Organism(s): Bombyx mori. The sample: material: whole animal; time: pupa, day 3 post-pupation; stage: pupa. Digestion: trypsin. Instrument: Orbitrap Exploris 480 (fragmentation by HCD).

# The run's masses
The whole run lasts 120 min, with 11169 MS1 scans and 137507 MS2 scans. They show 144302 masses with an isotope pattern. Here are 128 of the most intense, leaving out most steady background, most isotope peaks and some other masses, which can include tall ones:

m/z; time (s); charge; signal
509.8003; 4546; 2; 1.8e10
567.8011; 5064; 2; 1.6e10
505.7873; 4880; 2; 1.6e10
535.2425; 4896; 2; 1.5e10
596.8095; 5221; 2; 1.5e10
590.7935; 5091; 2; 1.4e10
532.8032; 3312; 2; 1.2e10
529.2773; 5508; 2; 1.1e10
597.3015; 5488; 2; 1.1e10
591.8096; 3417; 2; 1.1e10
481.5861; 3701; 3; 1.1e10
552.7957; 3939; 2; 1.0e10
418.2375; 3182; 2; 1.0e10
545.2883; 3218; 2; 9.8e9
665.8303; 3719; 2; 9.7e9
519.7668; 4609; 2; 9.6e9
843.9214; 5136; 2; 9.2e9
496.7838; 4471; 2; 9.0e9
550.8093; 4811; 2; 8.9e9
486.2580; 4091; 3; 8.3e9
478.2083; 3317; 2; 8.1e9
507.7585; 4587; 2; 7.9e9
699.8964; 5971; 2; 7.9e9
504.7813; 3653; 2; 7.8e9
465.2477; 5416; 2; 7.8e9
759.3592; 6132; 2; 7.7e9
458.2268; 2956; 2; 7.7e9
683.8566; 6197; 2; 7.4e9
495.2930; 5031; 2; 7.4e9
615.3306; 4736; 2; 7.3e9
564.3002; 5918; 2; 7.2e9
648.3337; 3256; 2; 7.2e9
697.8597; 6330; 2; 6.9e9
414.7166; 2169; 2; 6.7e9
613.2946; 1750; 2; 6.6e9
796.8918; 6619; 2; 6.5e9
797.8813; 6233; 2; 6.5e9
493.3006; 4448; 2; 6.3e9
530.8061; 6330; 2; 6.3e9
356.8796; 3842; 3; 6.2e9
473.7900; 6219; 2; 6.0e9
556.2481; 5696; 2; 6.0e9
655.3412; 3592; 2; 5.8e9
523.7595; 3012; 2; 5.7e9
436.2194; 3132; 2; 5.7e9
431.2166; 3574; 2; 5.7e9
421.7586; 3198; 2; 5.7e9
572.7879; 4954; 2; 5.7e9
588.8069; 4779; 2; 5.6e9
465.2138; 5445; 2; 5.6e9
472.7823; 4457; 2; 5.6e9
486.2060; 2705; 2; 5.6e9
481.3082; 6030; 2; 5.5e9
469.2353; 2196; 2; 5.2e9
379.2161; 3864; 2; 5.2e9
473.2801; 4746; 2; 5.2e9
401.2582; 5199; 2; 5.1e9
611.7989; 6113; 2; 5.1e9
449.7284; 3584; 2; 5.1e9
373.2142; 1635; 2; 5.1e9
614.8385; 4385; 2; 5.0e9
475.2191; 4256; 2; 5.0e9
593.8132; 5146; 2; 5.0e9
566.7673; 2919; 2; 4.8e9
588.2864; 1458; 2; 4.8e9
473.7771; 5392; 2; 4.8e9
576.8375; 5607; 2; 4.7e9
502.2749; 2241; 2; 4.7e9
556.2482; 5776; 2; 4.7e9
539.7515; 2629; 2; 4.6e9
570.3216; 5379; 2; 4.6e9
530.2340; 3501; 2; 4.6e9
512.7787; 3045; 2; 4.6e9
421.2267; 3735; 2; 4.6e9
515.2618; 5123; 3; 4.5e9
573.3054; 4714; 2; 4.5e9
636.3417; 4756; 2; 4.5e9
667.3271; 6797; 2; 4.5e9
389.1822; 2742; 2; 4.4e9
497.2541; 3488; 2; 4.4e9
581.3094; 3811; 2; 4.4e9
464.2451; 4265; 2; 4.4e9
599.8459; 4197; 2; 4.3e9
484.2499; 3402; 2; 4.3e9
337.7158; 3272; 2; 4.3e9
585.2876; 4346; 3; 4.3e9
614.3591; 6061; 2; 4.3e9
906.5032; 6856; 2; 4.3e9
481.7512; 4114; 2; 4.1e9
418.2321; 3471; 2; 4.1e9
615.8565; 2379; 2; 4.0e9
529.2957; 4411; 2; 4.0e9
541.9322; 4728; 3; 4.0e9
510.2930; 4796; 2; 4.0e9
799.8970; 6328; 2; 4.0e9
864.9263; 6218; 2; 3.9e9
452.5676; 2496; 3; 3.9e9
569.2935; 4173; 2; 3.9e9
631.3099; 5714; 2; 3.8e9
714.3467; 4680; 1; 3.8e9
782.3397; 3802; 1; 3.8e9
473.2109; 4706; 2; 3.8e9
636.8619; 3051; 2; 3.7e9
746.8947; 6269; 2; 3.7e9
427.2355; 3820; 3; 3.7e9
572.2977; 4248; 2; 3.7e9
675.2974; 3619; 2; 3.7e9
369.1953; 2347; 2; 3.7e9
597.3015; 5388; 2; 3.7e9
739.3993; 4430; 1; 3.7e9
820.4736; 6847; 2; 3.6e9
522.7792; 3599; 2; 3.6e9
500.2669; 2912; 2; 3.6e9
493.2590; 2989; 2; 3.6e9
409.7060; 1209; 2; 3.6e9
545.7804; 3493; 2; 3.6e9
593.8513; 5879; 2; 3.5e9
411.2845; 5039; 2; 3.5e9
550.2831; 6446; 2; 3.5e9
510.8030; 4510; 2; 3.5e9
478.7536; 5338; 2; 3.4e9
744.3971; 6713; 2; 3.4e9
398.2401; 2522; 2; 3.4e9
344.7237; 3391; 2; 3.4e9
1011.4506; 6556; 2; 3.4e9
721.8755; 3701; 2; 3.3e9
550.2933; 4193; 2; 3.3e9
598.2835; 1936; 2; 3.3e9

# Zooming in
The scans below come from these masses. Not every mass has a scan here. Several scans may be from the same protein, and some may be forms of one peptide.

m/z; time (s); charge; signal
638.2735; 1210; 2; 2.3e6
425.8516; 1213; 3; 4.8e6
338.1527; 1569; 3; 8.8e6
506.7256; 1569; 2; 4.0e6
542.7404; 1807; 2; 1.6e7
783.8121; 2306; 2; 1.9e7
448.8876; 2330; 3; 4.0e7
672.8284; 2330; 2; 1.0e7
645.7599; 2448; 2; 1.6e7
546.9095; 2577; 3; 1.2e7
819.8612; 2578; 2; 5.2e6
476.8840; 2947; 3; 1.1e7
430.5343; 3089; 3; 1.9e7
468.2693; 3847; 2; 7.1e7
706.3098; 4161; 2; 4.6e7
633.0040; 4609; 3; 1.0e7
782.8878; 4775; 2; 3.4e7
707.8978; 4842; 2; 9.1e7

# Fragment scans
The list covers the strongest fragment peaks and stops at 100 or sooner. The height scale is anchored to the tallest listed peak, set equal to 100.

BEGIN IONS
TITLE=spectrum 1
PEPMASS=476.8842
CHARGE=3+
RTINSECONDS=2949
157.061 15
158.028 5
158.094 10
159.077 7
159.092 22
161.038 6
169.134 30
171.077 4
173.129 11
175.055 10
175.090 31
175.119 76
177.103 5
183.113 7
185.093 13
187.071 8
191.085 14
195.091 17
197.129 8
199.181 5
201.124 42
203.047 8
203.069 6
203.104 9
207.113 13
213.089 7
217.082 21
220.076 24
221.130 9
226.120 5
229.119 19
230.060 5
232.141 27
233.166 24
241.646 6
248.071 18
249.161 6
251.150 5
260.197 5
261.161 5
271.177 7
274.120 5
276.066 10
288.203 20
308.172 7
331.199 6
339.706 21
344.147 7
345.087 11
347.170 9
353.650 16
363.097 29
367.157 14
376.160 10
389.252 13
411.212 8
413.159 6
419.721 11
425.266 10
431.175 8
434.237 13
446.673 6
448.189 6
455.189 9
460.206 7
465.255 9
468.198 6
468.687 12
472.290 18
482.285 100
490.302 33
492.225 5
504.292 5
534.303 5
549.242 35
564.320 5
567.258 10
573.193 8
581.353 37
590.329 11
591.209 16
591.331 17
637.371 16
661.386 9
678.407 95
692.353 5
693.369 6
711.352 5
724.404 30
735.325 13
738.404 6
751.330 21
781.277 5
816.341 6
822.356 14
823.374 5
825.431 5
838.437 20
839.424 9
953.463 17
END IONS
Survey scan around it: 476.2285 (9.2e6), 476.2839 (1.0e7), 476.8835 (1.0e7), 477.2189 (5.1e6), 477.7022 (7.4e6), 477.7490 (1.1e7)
First choice: C(+57.02)SDLDC(+57.02)PVGHLR
Confidence in the match: near certain
Protein: Fibrillin-2-like (A0A8R2M7C5)
Peak assignments: 482.285 -> y4, 678.407 -> y6, 175.119 -> y1, 581.353 -> y5, 363.097 -> b3, 220.076 -> a2, 339.706 -> y6++, 838.437 -> y7, 288.203 -> y2, 248.071 -> b2, 953.463 -> y8, 591.209 -> b5, 345.087 -> b3-H2O, 419.721 -> y7++, 158.094 -> y1-NH3, 425.266 -> y3, 661.386 -> y6-NH3, 465.255 -> y4-NH3, 431.175 -> internal SDLD, 573.193 -> b5-H2O, 411.212 -> y7-NH3++, 308.172 -> internal GHL, 271.177 -> y2-NH3, 344.147 -> internal DLD, 241.646 -> y4++, 230.060 -> b2-H2O, 504.292 -> internal PVGHL
Probable co-eluting peptide: ETSFTTIR, charge 2, m/z 477.75; its peaks: 389.252 -> y3, 490.302 -> y4, 637.371 -> y5, 724.404 -> y6

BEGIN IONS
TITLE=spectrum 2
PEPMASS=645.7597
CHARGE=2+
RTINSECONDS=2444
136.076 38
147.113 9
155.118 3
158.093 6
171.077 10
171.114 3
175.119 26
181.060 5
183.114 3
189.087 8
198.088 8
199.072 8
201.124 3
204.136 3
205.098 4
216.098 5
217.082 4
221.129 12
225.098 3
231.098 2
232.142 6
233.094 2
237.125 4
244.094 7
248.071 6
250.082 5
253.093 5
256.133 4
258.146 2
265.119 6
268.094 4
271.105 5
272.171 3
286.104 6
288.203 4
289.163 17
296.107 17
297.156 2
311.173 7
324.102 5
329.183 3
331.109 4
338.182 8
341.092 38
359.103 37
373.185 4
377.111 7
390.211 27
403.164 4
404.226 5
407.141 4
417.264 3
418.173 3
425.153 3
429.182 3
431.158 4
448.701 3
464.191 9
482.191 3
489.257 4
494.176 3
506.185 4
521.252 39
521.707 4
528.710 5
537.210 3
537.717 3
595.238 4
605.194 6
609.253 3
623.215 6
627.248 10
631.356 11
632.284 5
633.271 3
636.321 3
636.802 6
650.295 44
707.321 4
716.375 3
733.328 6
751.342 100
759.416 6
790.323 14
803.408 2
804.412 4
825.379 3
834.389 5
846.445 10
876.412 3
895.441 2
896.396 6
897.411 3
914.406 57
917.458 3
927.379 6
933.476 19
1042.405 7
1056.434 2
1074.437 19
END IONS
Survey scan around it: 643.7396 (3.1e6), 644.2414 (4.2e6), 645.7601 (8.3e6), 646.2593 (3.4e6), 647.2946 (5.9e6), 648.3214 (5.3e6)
First choice: ESC(+57.02)YTEMTGGR
Confidence in the match: near certain
Protein: Fibrillin-2-like (A0A8R2M7C5)
Peak assignments: 751.342 -> y7, 914.406 -> y8, 650.295 -> y6, 521.252 -> y5, 136.076 -> Y immonium, 359.103 -> b3-H2O, 390.211 -> y4, 175.119 -> y1, 1074.437 -> y9, 289.163 -> y3, 296.107 -> internal C(+57.02)Y-CO, 199.072 -> b2-H2O, 189.087 -> a2, 198.088 -> internal TGG-H2O, 377.111 -> b3, 896.396 -> y8-H2O, 733.328 -> y7-H2O, 232.142 -> y2, 265.119 -> internal YT, 158.093 -> y1-NH3, 248.071 -> internal SC(+57.02), 623.215 -> b5-H2O, 324.102 -> internal C(+57.02)Y, 216.098 -> internal TGG, 632.284 -> y6-H2O, 217.082 -> b2, 407.141 -> internal C(+57.02)YT-H2O, 237.125 -> internal YT-CO, 373.185 -> y4-NH3, 537.717 -> y9++, 425.153 -> internal C(+57.02)YT, 633.271 -> y6-NH3, 448.701 -> y8-H2O++, 231.098 -> internal TE, 1056.434 -> y9-H2O, 233.094 -> internal MT

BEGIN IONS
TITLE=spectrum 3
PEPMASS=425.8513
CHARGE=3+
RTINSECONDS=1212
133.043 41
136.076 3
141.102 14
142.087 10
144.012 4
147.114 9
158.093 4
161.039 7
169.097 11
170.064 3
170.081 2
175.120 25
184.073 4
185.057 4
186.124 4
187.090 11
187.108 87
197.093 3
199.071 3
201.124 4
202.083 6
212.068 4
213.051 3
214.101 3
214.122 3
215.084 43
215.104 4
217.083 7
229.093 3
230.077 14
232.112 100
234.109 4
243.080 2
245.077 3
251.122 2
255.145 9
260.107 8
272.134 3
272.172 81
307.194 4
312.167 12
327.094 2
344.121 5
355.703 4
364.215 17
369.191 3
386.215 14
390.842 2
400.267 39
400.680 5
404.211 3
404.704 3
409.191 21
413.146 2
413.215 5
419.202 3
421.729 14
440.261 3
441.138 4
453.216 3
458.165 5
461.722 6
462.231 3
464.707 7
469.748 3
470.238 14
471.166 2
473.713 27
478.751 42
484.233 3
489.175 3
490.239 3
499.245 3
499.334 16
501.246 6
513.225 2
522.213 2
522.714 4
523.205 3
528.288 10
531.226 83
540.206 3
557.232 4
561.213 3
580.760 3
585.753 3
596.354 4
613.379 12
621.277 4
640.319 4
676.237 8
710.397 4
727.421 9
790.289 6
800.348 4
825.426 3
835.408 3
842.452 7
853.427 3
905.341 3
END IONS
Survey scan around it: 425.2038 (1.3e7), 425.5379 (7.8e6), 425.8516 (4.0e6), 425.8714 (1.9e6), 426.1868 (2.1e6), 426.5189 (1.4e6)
First choice: DVDEC(+57.02)RDNPR
Confidence in the match: near certain
Protein: Fibrillin-2-like (A0A8R2M7C5)
Peak assignments: 187.108 -> a2, 531.226 -> y8++, 272.172 -> y2, 133.043 -> C(cam) immonium, 473.713 -> y7++, 175.120 -> y1, 409.191 -> y6++, 386.215 -> y3, 255.145 -> y2-NH3, 464.707 -> y7-H2O++, 501.246 -> y4, 400.680 -> y6-NH3++, 800.348 -> y6-NH3, 158.093 -> y1-NH3, 215.104 -> b2, 640.319 -> y5-NH3, 522.714 -> y8-NH3++, 580.760 -> y9++, 561.213 -> internal DEC(+57.02)R, 369.191 -> y3-NH3, 197.093 -> b2-H2O, 251.122 -> y4++

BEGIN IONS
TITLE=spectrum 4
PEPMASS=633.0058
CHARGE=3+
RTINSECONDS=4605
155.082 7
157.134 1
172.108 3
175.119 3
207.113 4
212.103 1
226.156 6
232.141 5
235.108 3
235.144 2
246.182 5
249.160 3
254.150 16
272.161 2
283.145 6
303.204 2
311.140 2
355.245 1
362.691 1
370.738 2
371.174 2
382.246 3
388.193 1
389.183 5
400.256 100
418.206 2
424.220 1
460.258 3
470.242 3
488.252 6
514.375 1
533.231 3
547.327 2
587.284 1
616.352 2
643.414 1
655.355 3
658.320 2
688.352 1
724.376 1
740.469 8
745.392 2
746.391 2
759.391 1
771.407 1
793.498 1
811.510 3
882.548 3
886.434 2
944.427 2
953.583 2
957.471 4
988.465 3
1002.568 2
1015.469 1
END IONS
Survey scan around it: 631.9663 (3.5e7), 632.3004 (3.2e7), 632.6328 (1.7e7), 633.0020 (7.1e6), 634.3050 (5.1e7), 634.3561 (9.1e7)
First choice: no peptide assigned

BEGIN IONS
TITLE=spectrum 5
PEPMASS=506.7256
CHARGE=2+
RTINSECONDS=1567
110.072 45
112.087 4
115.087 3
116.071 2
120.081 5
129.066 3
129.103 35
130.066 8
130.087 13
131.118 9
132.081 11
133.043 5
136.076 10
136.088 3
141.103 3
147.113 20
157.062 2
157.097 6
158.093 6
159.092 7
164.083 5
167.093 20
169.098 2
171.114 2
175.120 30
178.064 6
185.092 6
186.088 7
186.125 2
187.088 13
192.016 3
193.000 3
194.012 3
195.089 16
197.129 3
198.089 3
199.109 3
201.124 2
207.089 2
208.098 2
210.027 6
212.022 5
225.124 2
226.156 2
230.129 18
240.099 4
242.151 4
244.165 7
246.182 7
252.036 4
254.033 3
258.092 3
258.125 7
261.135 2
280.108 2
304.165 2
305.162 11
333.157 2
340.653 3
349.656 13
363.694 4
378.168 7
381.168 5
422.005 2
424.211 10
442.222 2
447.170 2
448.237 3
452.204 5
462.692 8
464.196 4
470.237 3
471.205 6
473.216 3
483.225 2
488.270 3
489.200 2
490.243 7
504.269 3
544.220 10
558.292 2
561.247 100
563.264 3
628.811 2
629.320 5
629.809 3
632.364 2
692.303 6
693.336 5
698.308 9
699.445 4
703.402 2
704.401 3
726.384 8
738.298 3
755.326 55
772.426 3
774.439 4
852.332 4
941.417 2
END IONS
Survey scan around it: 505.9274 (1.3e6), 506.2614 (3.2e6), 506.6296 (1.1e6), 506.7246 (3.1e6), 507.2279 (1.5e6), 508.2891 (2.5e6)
First choice: AWGHPC(+57.02)ER
Confidence in the match: near certain
Protein: Fibrillin-2-like (A0A8R2M7C5)
Peak assignments: 561.247 -> y4, 755.326 -> y6, 110.072 -> H immonium, 175.120 -> y1, 167.093 -> internal GH-CO, 230.129 -> a2, 195.089 -> internal GH, 349.656 -> y5++, 544.220 -> y4-NH3, 424.211 -> a4, 698.308 -> y5, 462.692 -> y7-NH3++, 378.168 -> y6++, 258.125 -> b2, 159.092 -> W immonium, 471.205 -> y7++, 158.093 -> y1-NH3, 452.204 -> b4, 133.043 -> C(cam) immonium, 381.168 -> internal WGH, 464.196 -> y3, 112.087 -> R-NH3 immonium, 738.298 -> y6-NH3, 258.092 -> internal PC(+57.02), 340.653 -> y5-H2O++, 304.165 -> y2, 941.417 -> y7, 447.170 -> y3-NH3

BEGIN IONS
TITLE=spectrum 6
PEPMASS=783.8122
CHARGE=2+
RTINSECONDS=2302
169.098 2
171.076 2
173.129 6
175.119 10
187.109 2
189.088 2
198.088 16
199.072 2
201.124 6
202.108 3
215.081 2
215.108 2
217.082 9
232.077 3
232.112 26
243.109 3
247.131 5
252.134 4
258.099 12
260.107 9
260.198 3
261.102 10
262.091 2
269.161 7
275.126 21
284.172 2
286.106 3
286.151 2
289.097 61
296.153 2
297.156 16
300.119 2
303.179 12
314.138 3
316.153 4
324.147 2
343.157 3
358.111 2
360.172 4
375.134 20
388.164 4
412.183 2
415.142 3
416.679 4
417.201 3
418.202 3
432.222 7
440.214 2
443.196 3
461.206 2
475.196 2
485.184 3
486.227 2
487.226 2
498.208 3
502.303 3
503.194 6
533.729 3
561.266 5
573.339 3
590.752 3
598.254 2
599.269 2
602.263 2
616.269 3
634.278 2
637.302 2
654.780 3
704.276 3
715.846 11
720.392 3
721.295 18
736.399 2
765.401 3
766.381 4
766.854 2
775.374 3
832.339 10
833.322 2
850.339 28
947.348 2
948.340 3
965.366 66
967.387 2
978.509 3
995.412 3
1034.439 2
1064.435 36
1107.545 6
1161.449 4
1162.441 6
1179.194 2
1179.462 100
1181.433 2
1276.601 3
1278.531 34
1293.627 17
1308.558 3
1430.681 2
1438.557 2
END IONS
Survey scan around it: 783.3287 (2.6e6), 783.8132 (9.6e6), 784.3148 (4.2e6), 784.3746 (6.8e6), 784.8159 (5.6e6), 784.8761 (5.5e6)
First choice: GAC(+57.02)VDVDEC(+57.02)EEQR
Confidence in the match: near certain
Protein: Fibrillin-2-like (A0A8R2M7C5)
Peak assignments: 1179.462 -> y9, 965.366 -> y7, 289.097 -> b3, 1064.435 -> y8, 1278.531 -> y10, 850.339 -> y6, 232.112 -> internal C(+57.02)V-CO, 375.134 -> internal C(+57.02)VD, 721.295 -> y5, 303.179 -> y2, 175.119 -> y1, 261.102 -> a3, 260.107 -> internal C(+57.02)V, 432.222 -> y3, 503.194 -> b5, 1162.441 -> y9-NH3, 561.266 -> y4, 388.164 -> b4, 360.172 -> a4, 1161.449 -> y9-H2O, 485.184 -> b5-H2O, 232.077 -> internal AC(+57.02), 948.340 -> y7-NH3, 1438.557 -> y11, 286.151 -> y2-NH3, 947.348 -> y7-H2O, 602.263 -> b6, 475.196 -> a5
Probable co-eluting peptide: HHWENQYANQIK, charge 2, m/z 784.37; its peaks: 260.198 -> y2, 275.126 -> b2, 461.206 -> b3, 502.303 -> y4, 573.339 -> y5, 736.399 -> y6, 978.509 -> y8, 995.412 -> b7, 1107.545 -> y9, 1293.627 -> y10, 1308.558 -> b10, 1430.681 -> y11

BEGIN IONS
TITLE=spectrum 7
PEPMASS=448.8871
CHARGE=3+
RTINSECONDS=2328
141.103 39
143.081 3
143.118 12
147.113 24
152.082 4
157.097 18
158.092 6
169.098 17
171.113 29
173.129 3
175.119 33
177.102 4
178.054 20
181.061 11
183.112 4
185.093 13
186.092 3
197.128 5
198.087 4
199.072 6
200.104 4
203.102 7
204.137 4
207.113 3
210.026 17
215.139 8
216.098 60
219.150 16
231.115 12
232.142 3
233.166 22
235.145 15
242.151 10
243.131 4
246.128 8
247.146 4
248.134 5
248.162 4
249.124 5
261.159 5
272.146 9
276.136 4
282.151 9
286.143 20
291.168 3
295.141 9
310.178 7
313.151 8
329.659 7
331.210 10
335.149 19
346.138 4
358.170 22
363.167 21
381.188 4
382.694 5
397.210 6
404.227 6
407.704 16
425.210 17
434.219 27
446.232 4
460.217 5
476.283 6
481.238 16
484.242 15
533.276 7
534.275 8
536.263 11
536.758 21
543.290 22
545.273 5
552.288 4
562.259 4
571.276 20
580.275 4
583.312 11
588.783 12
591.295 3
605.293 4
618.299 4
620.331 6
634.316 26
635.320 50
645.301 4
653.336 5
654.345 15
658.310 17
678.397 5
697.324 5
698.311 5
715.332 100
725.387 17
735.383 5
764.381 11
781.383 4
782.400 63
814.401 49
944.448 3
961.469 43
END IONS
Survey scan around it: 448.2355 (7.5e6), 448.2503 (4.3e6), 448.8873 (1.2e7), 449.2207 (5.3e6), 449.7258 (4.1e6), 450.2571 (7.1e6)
First choice: APSQFVGSHVC(+57.02)R
Confidence in the match: near certain
Protein: Fibrillin-2-like (A0A8R2M7C5)
Peak assignments: 715.332 -> y6, 814.401 -> y7, 961.469 -> y8, 141.103 -> a2, 175.119 -> y1, 434.219 -> y3, 358.170 -> y6++, 363.167 -> internal SQF, 536.758 -> y9-NH3++, 571.276 -> y4, 286.143 -> y4++, 335.149 -> y2, 425.210 -> y11+++, 658.310 -> y5, 169.098 -> b2, 407.704 -> y7++, 481.238 -> y8++, 588.783 -> y10++, 536.263 -> y9-H2O++, 295.141 -> internal PSQ-H2O, 313.151 -> internal PSQ, 329.659 -> y5++, 158.092 -> y1-NH3, 460.217 -> internal PSQF, 697.324 -> y6-H2O, 698.311 -> y6-NH3, 545.273 -> y9++, 381.188 -> internal VGSH, 580.275 -> y10-NH3++, 944.448 -> y8-NH3

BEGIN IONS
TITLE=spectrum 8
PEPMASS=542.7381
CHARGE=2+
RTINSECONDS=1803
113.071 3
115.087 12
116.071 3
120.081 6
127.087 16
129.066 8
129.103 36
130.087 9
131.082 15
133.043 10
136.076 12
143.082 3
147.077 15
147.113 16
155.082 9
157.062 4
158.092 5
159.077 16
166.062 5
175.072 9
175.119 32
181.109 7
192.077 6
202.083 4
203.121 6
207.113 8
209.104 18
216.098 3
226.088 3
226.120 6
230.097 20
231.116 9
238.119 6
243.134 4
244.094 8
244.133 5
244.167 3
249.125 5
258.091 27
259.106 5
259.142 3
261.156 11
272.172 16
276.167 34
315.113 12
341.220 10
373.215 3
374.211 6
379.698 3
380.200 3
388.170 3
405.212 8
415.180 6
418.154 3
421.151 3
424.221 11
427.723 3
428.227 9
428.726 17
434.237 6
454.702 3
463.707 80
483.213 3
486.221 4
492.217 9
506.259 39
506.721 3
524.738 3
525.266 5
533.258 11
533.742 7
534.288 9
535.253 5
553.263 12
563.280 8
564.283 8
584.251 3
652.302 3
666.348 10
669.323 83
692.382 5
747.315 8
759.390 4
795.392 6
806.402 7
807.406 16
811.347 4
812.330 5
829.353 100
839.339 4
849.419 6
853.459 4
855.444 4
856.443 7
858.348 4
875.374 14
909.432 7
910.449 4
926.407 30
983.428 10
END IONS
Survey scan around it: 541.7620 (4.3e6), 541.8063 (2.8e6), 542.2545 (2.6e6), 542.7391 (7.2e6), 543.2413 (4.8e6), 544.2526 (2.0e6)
First choice: TGPC(+57.02)YTETR
Confidence in the match: very likely
Protein: Fibrillin-2-like (A0A8R2M7C5)
Peak assignments: 829.353 -> y6, 669.323 -> y5, 463.707 -> y7++, 506.259 -> y4, 276.167 -> y2, 175.119 -> y1, 926.407 -> y7, 258.091 -> internal PC(+57.02), 230.097 -> internal PC(+57.02)-CO, 127.087 -> internal GP-CO, 159.077 -> b2, 131.082 -> a2, 136.076 -> Y immonium, 315.113 -> internal GPC(+57.02), 133.043 -> C(cam) immonium, 983.428 -> y8, 155.082 -> internal GP, 492.217 -> y8++, 405.212 -> y3, 415.180 -> y6++, 238.119 -> b3-H2O, 158.092 -> y1-NH3, 812.330 -> y6-NH3, 811.347 -> y6-H2O, 454.702 -> y7-H2O++, 483.213 -> y8-H2O++, 259.142 -> y2-NH3, 652.302 -> y5-NH3

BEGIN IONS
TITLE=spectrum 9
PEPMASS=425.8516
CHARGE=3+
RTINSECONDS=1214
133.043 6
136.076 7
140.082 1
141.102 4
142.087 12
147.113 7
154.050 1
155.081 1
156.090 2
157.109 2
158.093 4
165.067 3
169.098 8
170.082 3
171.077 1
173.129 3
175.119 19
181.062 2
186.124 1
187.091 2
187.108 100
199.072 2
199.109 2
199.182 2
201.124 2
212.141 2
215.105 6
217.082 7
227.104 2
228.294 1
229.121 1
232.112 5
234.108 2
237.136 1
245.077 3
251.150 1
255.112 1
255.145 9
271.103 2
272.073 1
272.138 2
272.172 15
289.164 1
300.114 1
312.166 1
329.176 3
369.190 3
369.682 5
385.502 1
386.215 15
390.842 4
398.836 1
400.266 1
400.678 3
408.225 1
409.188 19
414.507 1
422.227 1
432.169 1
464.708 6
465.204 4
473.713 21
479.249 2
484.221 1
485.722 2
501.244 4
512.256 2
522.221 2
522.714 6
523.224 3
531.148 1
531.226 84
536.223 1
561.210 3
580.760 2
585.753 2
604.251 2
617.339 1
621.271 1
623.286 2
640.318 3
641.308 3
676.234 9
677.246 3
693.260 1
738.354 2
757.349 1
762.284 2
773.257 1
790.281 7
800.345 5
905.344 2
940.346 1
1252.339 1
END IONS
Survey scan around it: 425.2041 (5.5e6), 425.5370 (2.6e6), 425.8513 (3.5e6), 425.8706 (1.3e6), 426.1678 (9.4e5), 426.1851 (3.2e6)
The same precursor as scan 3 and at about the same time. The peaks in common include that scan's y1, y2, y3, y4, y6++, y7++, y8++ and y9++.
First choice: DVDEC(+57.02)RDNPR
Confidence in the match: near certain
Protein: Fibrillin-2-like (A0A8R2M7C5)
Peak assignments: 187.108 -> a2, 531.226 -> y8++, 473.713 -> y7++, 409.188 -> y6++, 175.119 -> y1, 272.172 -> y2, 386.215 -> y3, 255.145 -> y2-NH3, 217.082 -> internal DE-CO, 215.105 -> b2, 464.708 -> y7-H2O++, 133.043 -> C(cam) immonium, 522.714 -> y8-NH3++, 800.345 -> y6-NH3, 501.244 -> y4, 465.204 -> y7-NH3++, 158.093 -> y1-NH3, 640.318 -> y5-NH3, 400.678 -> y6-NH3++, 245.077 -> internal DE, 369.190 -> y3-NH3, 329.176 -> y5++, 561.210 -> internal DEC(+57.02)R, 580.760 -> y9++, 522.221 -> y8-H2O++, 157.109 -> y1-H2O, 272.138 -> internal RD, 432.169 -> internal C(+57.02)RD, 484.221 -> y4-NH3

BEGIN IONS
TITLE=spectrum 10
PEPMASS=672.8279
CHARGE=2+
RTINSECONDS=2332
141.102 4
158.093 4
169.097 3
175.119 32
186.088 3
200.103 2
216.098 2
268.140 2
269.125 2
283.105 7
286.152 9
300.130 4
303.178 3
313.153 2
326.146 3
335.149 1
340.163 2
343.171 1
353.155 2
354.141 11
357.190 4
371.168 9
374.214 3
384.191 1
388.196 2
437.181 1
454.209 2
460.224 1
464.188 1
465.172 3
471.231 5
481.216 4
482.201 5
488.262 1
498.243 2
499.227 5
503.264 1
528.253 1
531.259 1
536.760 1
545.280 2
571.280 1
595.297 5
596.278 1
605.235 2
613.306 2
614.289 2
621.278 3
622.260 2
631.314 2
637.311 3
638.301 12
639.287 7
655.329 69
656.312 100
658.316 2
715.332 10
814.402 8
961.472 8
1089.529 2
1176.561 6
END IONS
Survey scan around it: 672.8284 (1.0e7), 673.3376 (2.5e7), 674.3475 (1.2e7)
The same neutral mass as scan 7, at another charge and at about the same time. Shared peaks include scan 7's b2, y1, y2, y4, y5, y6, y7 and y8.
First choice: APSQFVGSHVC(+57.02)R
Confidence in the match: near certain
Protein: Fibrillin-2-like (A0A8R2M7C5)
Peak assignments: 175.119 -> y1, 715.332 -> y6, 814.402 -> y7, 961.472 -> y8, 1176.561 -> y10, 158.093 -> y1-NH3, 141.102 -> a2, 637.311 -> y11++, 169.097 -> b2, 1089.529 -> y9, 613.306 -> b6-NH3, 313.153 -> internal PSQ, 658.316 -> y5, 384.191 -> b4, 571.280 -> y4, 536.760 -> y9-NH3++, 460.224 -> internal PSQF, 335.149 -> y2, 503.264 -> a5, 531.259 -> b5

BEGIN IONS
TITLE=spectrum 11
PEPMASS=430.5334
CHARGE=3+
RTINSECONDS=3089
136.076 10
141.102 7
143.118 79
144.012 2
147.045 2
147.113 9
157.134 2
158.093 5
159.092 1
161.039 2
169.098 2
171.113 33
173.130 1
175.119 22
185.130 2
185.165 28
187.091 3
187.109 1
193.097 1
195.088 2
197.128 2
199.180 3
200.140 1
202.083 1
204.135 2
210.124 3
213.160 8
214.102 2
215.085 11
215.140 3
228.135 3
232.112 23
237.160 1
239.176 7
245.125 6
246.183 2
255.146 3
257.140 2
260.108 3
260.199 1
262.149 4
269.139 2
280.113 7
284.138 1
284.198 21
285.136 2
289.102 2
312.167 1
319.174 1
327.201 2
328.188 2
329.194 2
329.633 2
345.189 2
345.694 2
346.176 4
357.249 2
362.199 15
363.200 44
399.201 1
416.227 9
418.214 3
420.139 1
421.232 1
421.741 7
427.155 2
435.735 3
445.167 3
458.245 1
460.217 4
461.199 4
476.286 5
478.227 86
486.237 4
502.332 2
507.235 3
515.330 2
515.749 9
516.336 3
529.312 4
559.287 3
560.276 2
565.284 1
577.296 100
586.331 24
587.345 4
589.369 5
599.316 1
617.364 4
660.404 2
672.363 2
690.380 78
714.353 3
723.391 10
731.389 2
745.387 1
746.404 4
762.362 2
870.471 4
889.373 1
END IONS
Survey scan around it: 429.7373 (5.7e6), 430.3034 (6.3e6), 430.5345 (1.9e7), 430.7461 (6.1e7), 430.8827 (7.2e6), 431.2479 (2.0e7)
First choice: C(+57.02)VC(+57.02)FHGLSGPR
Confidence in the match: near certain
Protein: Fibrillin-2-like (A0A8R2M7C5)
Peak assignments: 586.331 -> y6, 232.112 -> a2, 175.119 -> y1, 362.199 -> y7++, 723.391 -> y7, 515.749 -> y9++, 416.227 -> y4, 158.093 -> y1-NH3, 529.312 -> y5, 260.108 -> b2, 255.146 -> y2-NH3, 507.235 -> y9-NH3++, 435.735 -> y8++, 329.194 -> y3, 565.284 -> y10++, 420.139 -> b3, 399.201 -> y4-NH3, 312.167 -> y3-NH3

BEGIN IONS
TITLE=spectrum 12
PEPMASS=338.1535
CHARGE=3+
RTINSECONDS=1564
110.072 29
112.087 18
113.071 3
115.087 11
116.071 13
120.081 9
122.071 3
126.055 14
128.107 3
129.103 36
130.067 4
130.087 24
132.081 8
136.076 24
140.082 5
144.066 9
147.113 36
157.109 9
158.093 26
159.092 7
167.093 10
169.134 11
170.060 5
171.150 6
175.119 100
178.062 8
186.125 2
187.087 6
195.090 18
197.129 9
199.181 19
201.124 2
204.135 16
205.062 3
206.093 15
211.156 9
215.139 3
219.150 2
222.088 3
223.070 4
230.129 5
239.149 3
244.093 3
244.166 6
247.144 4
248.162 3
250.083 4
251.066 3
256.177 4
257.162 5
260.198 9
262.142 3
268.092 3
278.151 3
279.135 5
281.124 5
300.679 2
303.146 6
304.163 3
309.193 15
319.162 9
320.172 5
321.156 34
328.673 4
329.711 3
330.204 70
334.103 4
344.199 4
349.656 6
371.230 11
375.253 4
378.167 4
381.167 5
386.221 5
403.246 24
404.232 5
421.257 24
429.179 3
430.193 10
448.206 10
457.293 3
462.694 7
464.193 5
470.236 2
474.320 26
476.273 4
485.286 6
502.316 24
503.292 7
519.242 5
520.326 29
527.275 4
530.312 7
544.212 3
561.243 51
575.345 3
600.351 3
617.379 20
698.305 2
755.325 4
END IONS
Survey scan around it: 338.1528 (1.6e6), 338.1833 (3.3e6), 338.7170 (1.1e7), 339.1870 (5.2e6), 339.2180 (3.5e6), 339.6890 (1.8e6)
Same neutral mass as scan 5, in a different charge state and at about the same time. The peaks in common include scan 5's y1, y2, y3, y4, y5, y5++, y6 and y6++.
First choice: AWGHPC(+57.02)ER
Confidence in the match: near certain
Protein: Fibrillin-2-like (A0A8R2M7C5)
Peak assignments: 175.119 -> y1, 561.243 -> y4, 110.072 -> H immonium, 158.093 -> y1-NH3, 112.087 -> R-NH3 immonium, 157.109 -> y1-H2O, 159.092 -> W immonium, 462.694 -> y7-NH3++, 349.656 -> y5++, 464.193 -> y3, 381.167 -> internal WGH, 281.124 -> y4++, 230.129 -> a2, 755.325 -> y6, 378.167 -> y6++, 304.163 -> y2, 698.305 -> y5

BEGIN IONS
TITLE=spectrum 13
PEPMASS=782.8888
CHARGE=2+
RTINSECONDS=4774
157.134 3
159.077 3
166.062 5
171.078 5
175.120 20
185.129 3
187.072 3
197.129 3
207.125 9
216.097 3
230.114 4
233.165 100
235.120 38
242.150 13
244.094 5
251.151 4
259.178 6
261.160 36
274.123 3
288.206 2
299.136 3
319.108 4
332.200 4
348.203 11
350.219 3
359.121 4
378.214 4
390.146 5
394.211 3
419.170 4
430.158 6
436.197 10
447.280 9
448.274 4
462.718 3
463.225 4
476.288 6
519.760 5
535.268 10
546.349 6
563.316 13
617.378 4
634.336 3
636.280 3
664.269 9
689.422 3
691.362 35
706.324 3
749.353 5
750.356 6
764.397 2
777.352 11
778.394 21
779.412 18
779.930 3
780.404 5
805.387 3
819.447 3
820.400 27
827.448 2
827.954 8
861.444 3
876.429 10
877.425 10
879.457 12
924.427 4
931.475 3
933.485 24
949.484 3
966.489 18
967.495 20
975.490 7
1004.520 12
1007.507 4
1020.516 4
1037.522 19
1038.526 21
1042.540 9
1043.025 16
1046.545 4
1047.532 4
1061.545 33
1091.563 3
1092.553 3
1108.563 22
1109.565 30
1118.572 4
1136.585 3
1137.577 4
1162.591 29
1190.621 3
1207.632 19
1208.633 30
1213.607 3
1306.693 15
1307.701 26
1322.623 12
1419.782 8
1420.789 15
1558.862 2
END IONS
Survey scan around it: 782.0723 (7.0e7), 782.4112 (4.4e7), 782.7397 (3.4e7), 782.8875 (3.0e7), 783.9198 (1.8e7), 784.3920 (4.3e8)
First choice: GALC(+57.02)TGALEGVVC(+57.02)TR as its M+1 isotope
Confidence in the match: near certain
Protein: Fibrillin-2-like (A0A8R2M7C5)
Peak assignments: 691.362 -> y6, 1061.545 -> y10, 1162.591 -> y11, 820.400 -> y7, 933.485 -> y8, 175.120 -> y1, 242.150 -> b3, 1322.623 -> y12, 1004.520 -> y9, 535.268 -> y4, 436.197 -> y3, 390.146 -> internal C(+57.02)TGA, 230.114 -> internal TGA, 319.108 -> internal C(+57.02)TG, 419.170 -> y3-NH3, 634.336 -> y5

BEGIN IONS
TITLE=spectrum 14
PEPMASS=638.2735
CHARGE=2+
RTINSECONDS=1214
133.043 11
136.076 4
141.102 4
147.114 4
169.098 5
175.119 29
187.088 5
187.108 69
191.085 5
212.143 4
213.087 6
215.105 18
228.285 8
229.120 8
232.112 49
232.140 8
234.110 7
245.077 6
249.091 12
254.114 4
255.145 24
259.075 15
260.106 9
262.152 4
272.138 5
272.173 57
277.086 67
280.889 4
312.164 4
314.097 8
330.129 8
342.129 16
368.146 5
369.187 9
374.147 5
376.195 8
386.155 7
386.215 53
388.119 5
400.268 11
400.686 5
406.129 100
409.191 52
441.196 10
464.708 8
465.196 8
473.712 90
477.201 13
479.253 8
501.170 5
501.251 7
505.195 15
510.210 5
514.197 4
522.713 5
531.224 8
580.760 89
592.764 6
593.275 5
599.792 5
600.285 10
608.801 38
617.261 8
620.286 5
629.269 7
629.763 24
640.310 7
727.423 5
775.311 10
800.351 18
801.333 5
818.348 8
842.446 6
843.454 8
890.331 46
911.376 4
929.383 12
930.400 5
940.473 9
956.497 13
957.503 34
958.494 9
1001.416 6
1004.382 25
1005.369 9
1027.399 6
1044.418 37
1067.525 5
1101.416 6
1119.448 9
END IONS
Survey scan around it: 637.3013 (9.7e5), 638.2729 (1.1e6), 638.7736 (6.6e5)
The same neutral mass as scan 3, at another charge and at about the same time. Recurring here: that scan's y1, y2, y3, y4, y6++, y7++, y8++ and y9++.
First choice: DVDEC(+57.02)RDNPR
Confidence in the match: near certain
Protein: Fibrillin-2-like (A0A8R2M7C5)
Peak assignments: 473.712 -> y7++, 580.760 -> y9++, 187.108 -> a2, 272.173 -> y2, 386.215 -> y3, 409.191 -> y6++, 890.331 -> b7, 1044.418 -> y8-NH3, 175.119 -> y1, 1004.382 -> b8, 629.763 -> precursor-NH3++, 255.145 -> y2-NH3, 800.351 -> y6-NH3, 215.105 -> b2, 929.383 -> y7-NH3, 133.043 -> C(cam) immonium, 775.311 -> b6, 369.187 -> y3-NH3, 464.708 -> y7-H2O++, 330.129 -> b3, 465.196 -> y7-NH3++, 531.224 -> y8++, 640.310 -> y5-NH3, 629.269 -> precursor-H2O++, 501.251 -> y4, 245.077 -> internal DE, 1101.416 -> b9, 272.138 -> internal RD, 522.713 -> y8-NH3++

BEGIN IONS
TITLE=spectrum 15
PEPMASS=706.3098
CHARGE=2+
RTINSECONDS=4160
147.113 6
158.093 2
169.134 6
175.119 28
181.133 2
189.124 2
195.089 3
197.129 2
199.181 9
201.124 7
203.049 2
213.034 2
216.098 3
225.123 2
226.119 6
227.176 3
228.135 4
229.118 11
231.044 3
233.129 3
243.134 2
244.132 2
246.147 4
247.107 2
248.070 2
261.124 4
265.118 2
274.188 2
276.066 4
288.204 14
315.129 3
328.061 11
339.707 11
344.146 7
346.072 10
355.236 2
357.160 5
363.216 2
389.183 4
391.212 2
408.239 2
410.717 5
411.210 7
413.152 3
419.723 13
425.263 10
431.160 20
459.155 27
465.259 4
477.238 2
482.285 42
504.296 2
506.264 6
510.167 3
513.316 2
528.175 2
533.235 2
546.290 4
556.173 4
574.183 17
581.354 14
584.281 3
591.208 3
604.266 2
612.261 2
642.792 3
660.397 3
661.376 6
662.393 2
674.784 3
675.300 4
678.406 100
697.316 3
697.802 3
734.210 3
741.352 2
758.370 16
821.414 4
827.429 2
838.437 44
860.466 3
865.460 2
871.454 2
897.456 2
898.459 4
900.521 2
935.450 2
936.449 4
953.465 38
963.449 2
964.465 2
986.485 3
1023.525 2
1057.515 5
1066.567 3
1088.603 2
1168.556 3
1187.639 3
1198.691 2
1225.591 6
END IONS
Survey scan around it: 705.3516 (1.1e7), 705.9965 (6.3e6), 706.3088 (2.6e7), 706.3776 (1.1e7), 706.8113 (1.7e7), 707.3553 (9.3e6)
Against scan 1, the neutral mass is about 17.03 Da lighter. The peaks in common include scan 1's y3, y4, y5, y6, y6++, y7, y7++ and y8. Shifted by that mass: that scan's b2 to 231.044, b3 to 346.072, b5 to 574.183.
First choice: C(+39.99)SDLDC(+57.02)PVGHLR
Confidence in the match: likely
Protein: Fibrillin-2-like (A0A8R2M7C5), if the peptide is right
Peak assignments: 678.406 -> y6, 838.437 -> y7, 482.285 -> y4, 953.465 -> y8, 175.119 -> y1, 459.155 -> b4, 431.160 -> a4, 574.183 -> b5, 288.204 -> y2, 581.354 -> y5, 419.723 -> y7++, 339.707 -> y6++, 229.118 -> internal DL, 328.061 -> b3-H2O, 346.072 -> b3, 425.263 -> y3, 411.210 -> y7-NH3++, 201.124 -> internal DL-CO, 344.146 -> internal DLD, 661.376 -> y6-NH3, 169.134 -> internal PV-CO, 357.160 -> internal C(+57.02)PV, 821.414 -> y7-NH3, 276.066 -> internal DC(+57.02), 465.259 -> y4-NH3, 556.173 -> b5-H2O, 697.802 -> precursor-NH3++, 195.089 -> internal GH, 231.044 -> b2, 734.210 -> b6, 504.296 -> internal PVGHL, 935.450 -> y8-H2O, 477.238 -> y8++, 213.034 -> b2-H2O, 158.093 -> y1-NH3, 408.239 -> y3-NH3, 197.129 -> internal PV, 391.212 -> internal PVGH, 248.070 -> internal DC(+57.02)-CO, 203.049 -> a2

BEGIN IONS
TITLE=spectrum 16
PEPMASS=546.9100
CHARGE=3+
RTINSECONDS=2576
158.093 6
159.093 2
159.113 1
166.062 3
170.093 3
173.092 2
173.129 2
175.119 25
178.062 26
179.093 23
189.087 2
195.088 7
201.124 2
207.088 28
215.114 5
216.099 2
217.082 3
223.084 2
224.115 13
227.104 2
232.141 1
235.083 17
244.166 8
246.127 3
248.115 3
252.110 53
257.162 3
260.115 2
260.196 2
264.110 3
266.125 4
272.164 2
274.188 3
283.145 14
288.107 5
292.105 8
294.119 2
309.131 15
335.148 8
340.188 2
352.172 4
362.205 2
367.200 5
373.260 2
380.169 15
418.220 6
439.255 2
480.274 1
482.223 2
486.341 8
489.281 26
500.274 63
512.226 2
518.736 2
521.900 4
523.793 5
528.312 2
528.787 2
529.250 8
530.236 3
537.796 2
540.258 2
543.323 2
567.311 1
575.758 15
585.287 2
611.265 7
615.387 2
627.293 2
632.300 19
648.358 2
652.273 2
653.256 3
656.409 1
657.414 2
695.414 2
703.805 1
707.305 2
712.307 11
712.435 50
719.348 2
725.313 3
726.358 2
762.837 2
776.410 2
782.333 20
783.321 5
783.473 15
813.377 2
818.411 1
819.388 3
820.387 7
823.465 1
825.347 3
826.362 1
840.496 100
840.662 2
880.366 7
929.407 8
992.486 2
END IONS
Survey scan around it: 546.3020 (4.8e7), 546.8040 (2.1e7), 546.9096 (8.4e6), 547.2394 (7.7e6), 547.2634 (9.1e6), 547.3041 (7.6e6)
First choice: GGTC(+57.02)INRPGDFEC(+57.02)R
Confidence in the match: near certain
Protein: Fibrillin-2-like (A0A8R2M7C5)
Peak assignments: 175.119 -> y1, 782.333 -> y13-H2O++, 632.300 -> y10++, 575.758 -> y9++, 712.307 -> y11++, 335.148 -> y2, 880.366 -> y7, 611.265 -> y4, 158.093 -> y1-NH3, 783.321 -> y6, 518.736 -> y8++, 762.837 -> y12++, 216.099 -> b3, 703.805 -> y11-NH3++
Probable co-eluting peptide: YFGNEDGYK, charge 2, m/z 546.74; its peaks: 367.200 -> y3, 482.223 -> y4, 725.313 -> y6, 929.407 -> y8

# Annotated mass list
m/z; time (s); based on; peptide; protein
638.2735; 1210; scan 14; DVDEC(+57.02)RDNPR; Fibrillin-2-like (A0A8R2M7C5)
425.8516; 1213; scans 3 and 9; DVDEC(+57.02)RDNPR; Fibrillin-2-like (A0A8R2M7C5)
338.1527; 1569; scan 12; AWGHPC(+57.02)ER; Fibrillin-2-like (A0A8R2M7C5)
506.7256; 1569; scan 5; AWGHPC(+57.02)ER; Fibrillin-2-like (A0A8R2M7C5)
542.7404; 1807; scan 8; TGPC(+57.02)YTETR; Fibrillin-2-like (A0A8R2M7C5)
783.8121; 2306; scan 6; GAC(+57.02)VDVDEC(+57.02)EEQR; Fibrillin-2-like (A0A8R2M7C5)
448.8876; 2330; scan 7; APSQFVGSHVC(+57.02)R; Fibrillin-2-like (A0A8R2M7C5)
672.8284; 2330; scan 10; APSQFVGSHVC(+57.02)R; Fibrillin-2-like (A0A8R2M7C5)
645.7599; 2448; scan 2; ESC(+57.02)YTEMTGGR; Fibrillin-2-like (A0A8R2M7C5)
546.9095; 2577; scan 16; GGTC(+57.02)INRPGDFEC(+57.02)R; Fibrillin-2-like (A0A8R2M7C5)
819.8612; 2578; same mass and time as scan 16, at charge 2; GGTC(+57.02)INRPGDFEC(+57.02)R; Fibrillin-2-like (A0A8R2M7C5)
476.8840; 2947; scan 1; C(+57.02)SDLDC(+57.02)PVGHLR; Fibrillin-2-like (A0A8R2M7C5)
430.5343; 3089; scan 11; C(+57.02)VC(+57.02)FHGLSGPR; Fibrillin-2-like (A0A8R2M7C5)
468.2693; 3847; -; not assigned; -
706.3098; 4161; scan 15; C(+39.99)SDLDC(+57.02)PVGHLR (uncertain); Fibrillin-2-like (A0A8R2M7C5), if the peptide is right
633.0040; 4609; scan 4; not assigned; -
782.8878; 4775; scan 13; GALC(+57.02)TGALEGVVC(+57.02)TR as its M+1 isotope; Fibrillin-2-like (A0A8R2M7C5)
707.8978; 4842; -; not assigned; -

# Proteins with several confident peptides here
- Scans 1, 2, 3, 5, 6, 7, 8, 9, 10, 11, 12, 13, 14 and 16: 10 peptides of Fibrillin-2-like (A0A8R2M7C5). These scans cover residues 49-60, 175-185, 192-215, 225-244, 504-517, 576-585, 654-666 and 1030-1040 of its 3047 residues. Scan 15 may belong here too.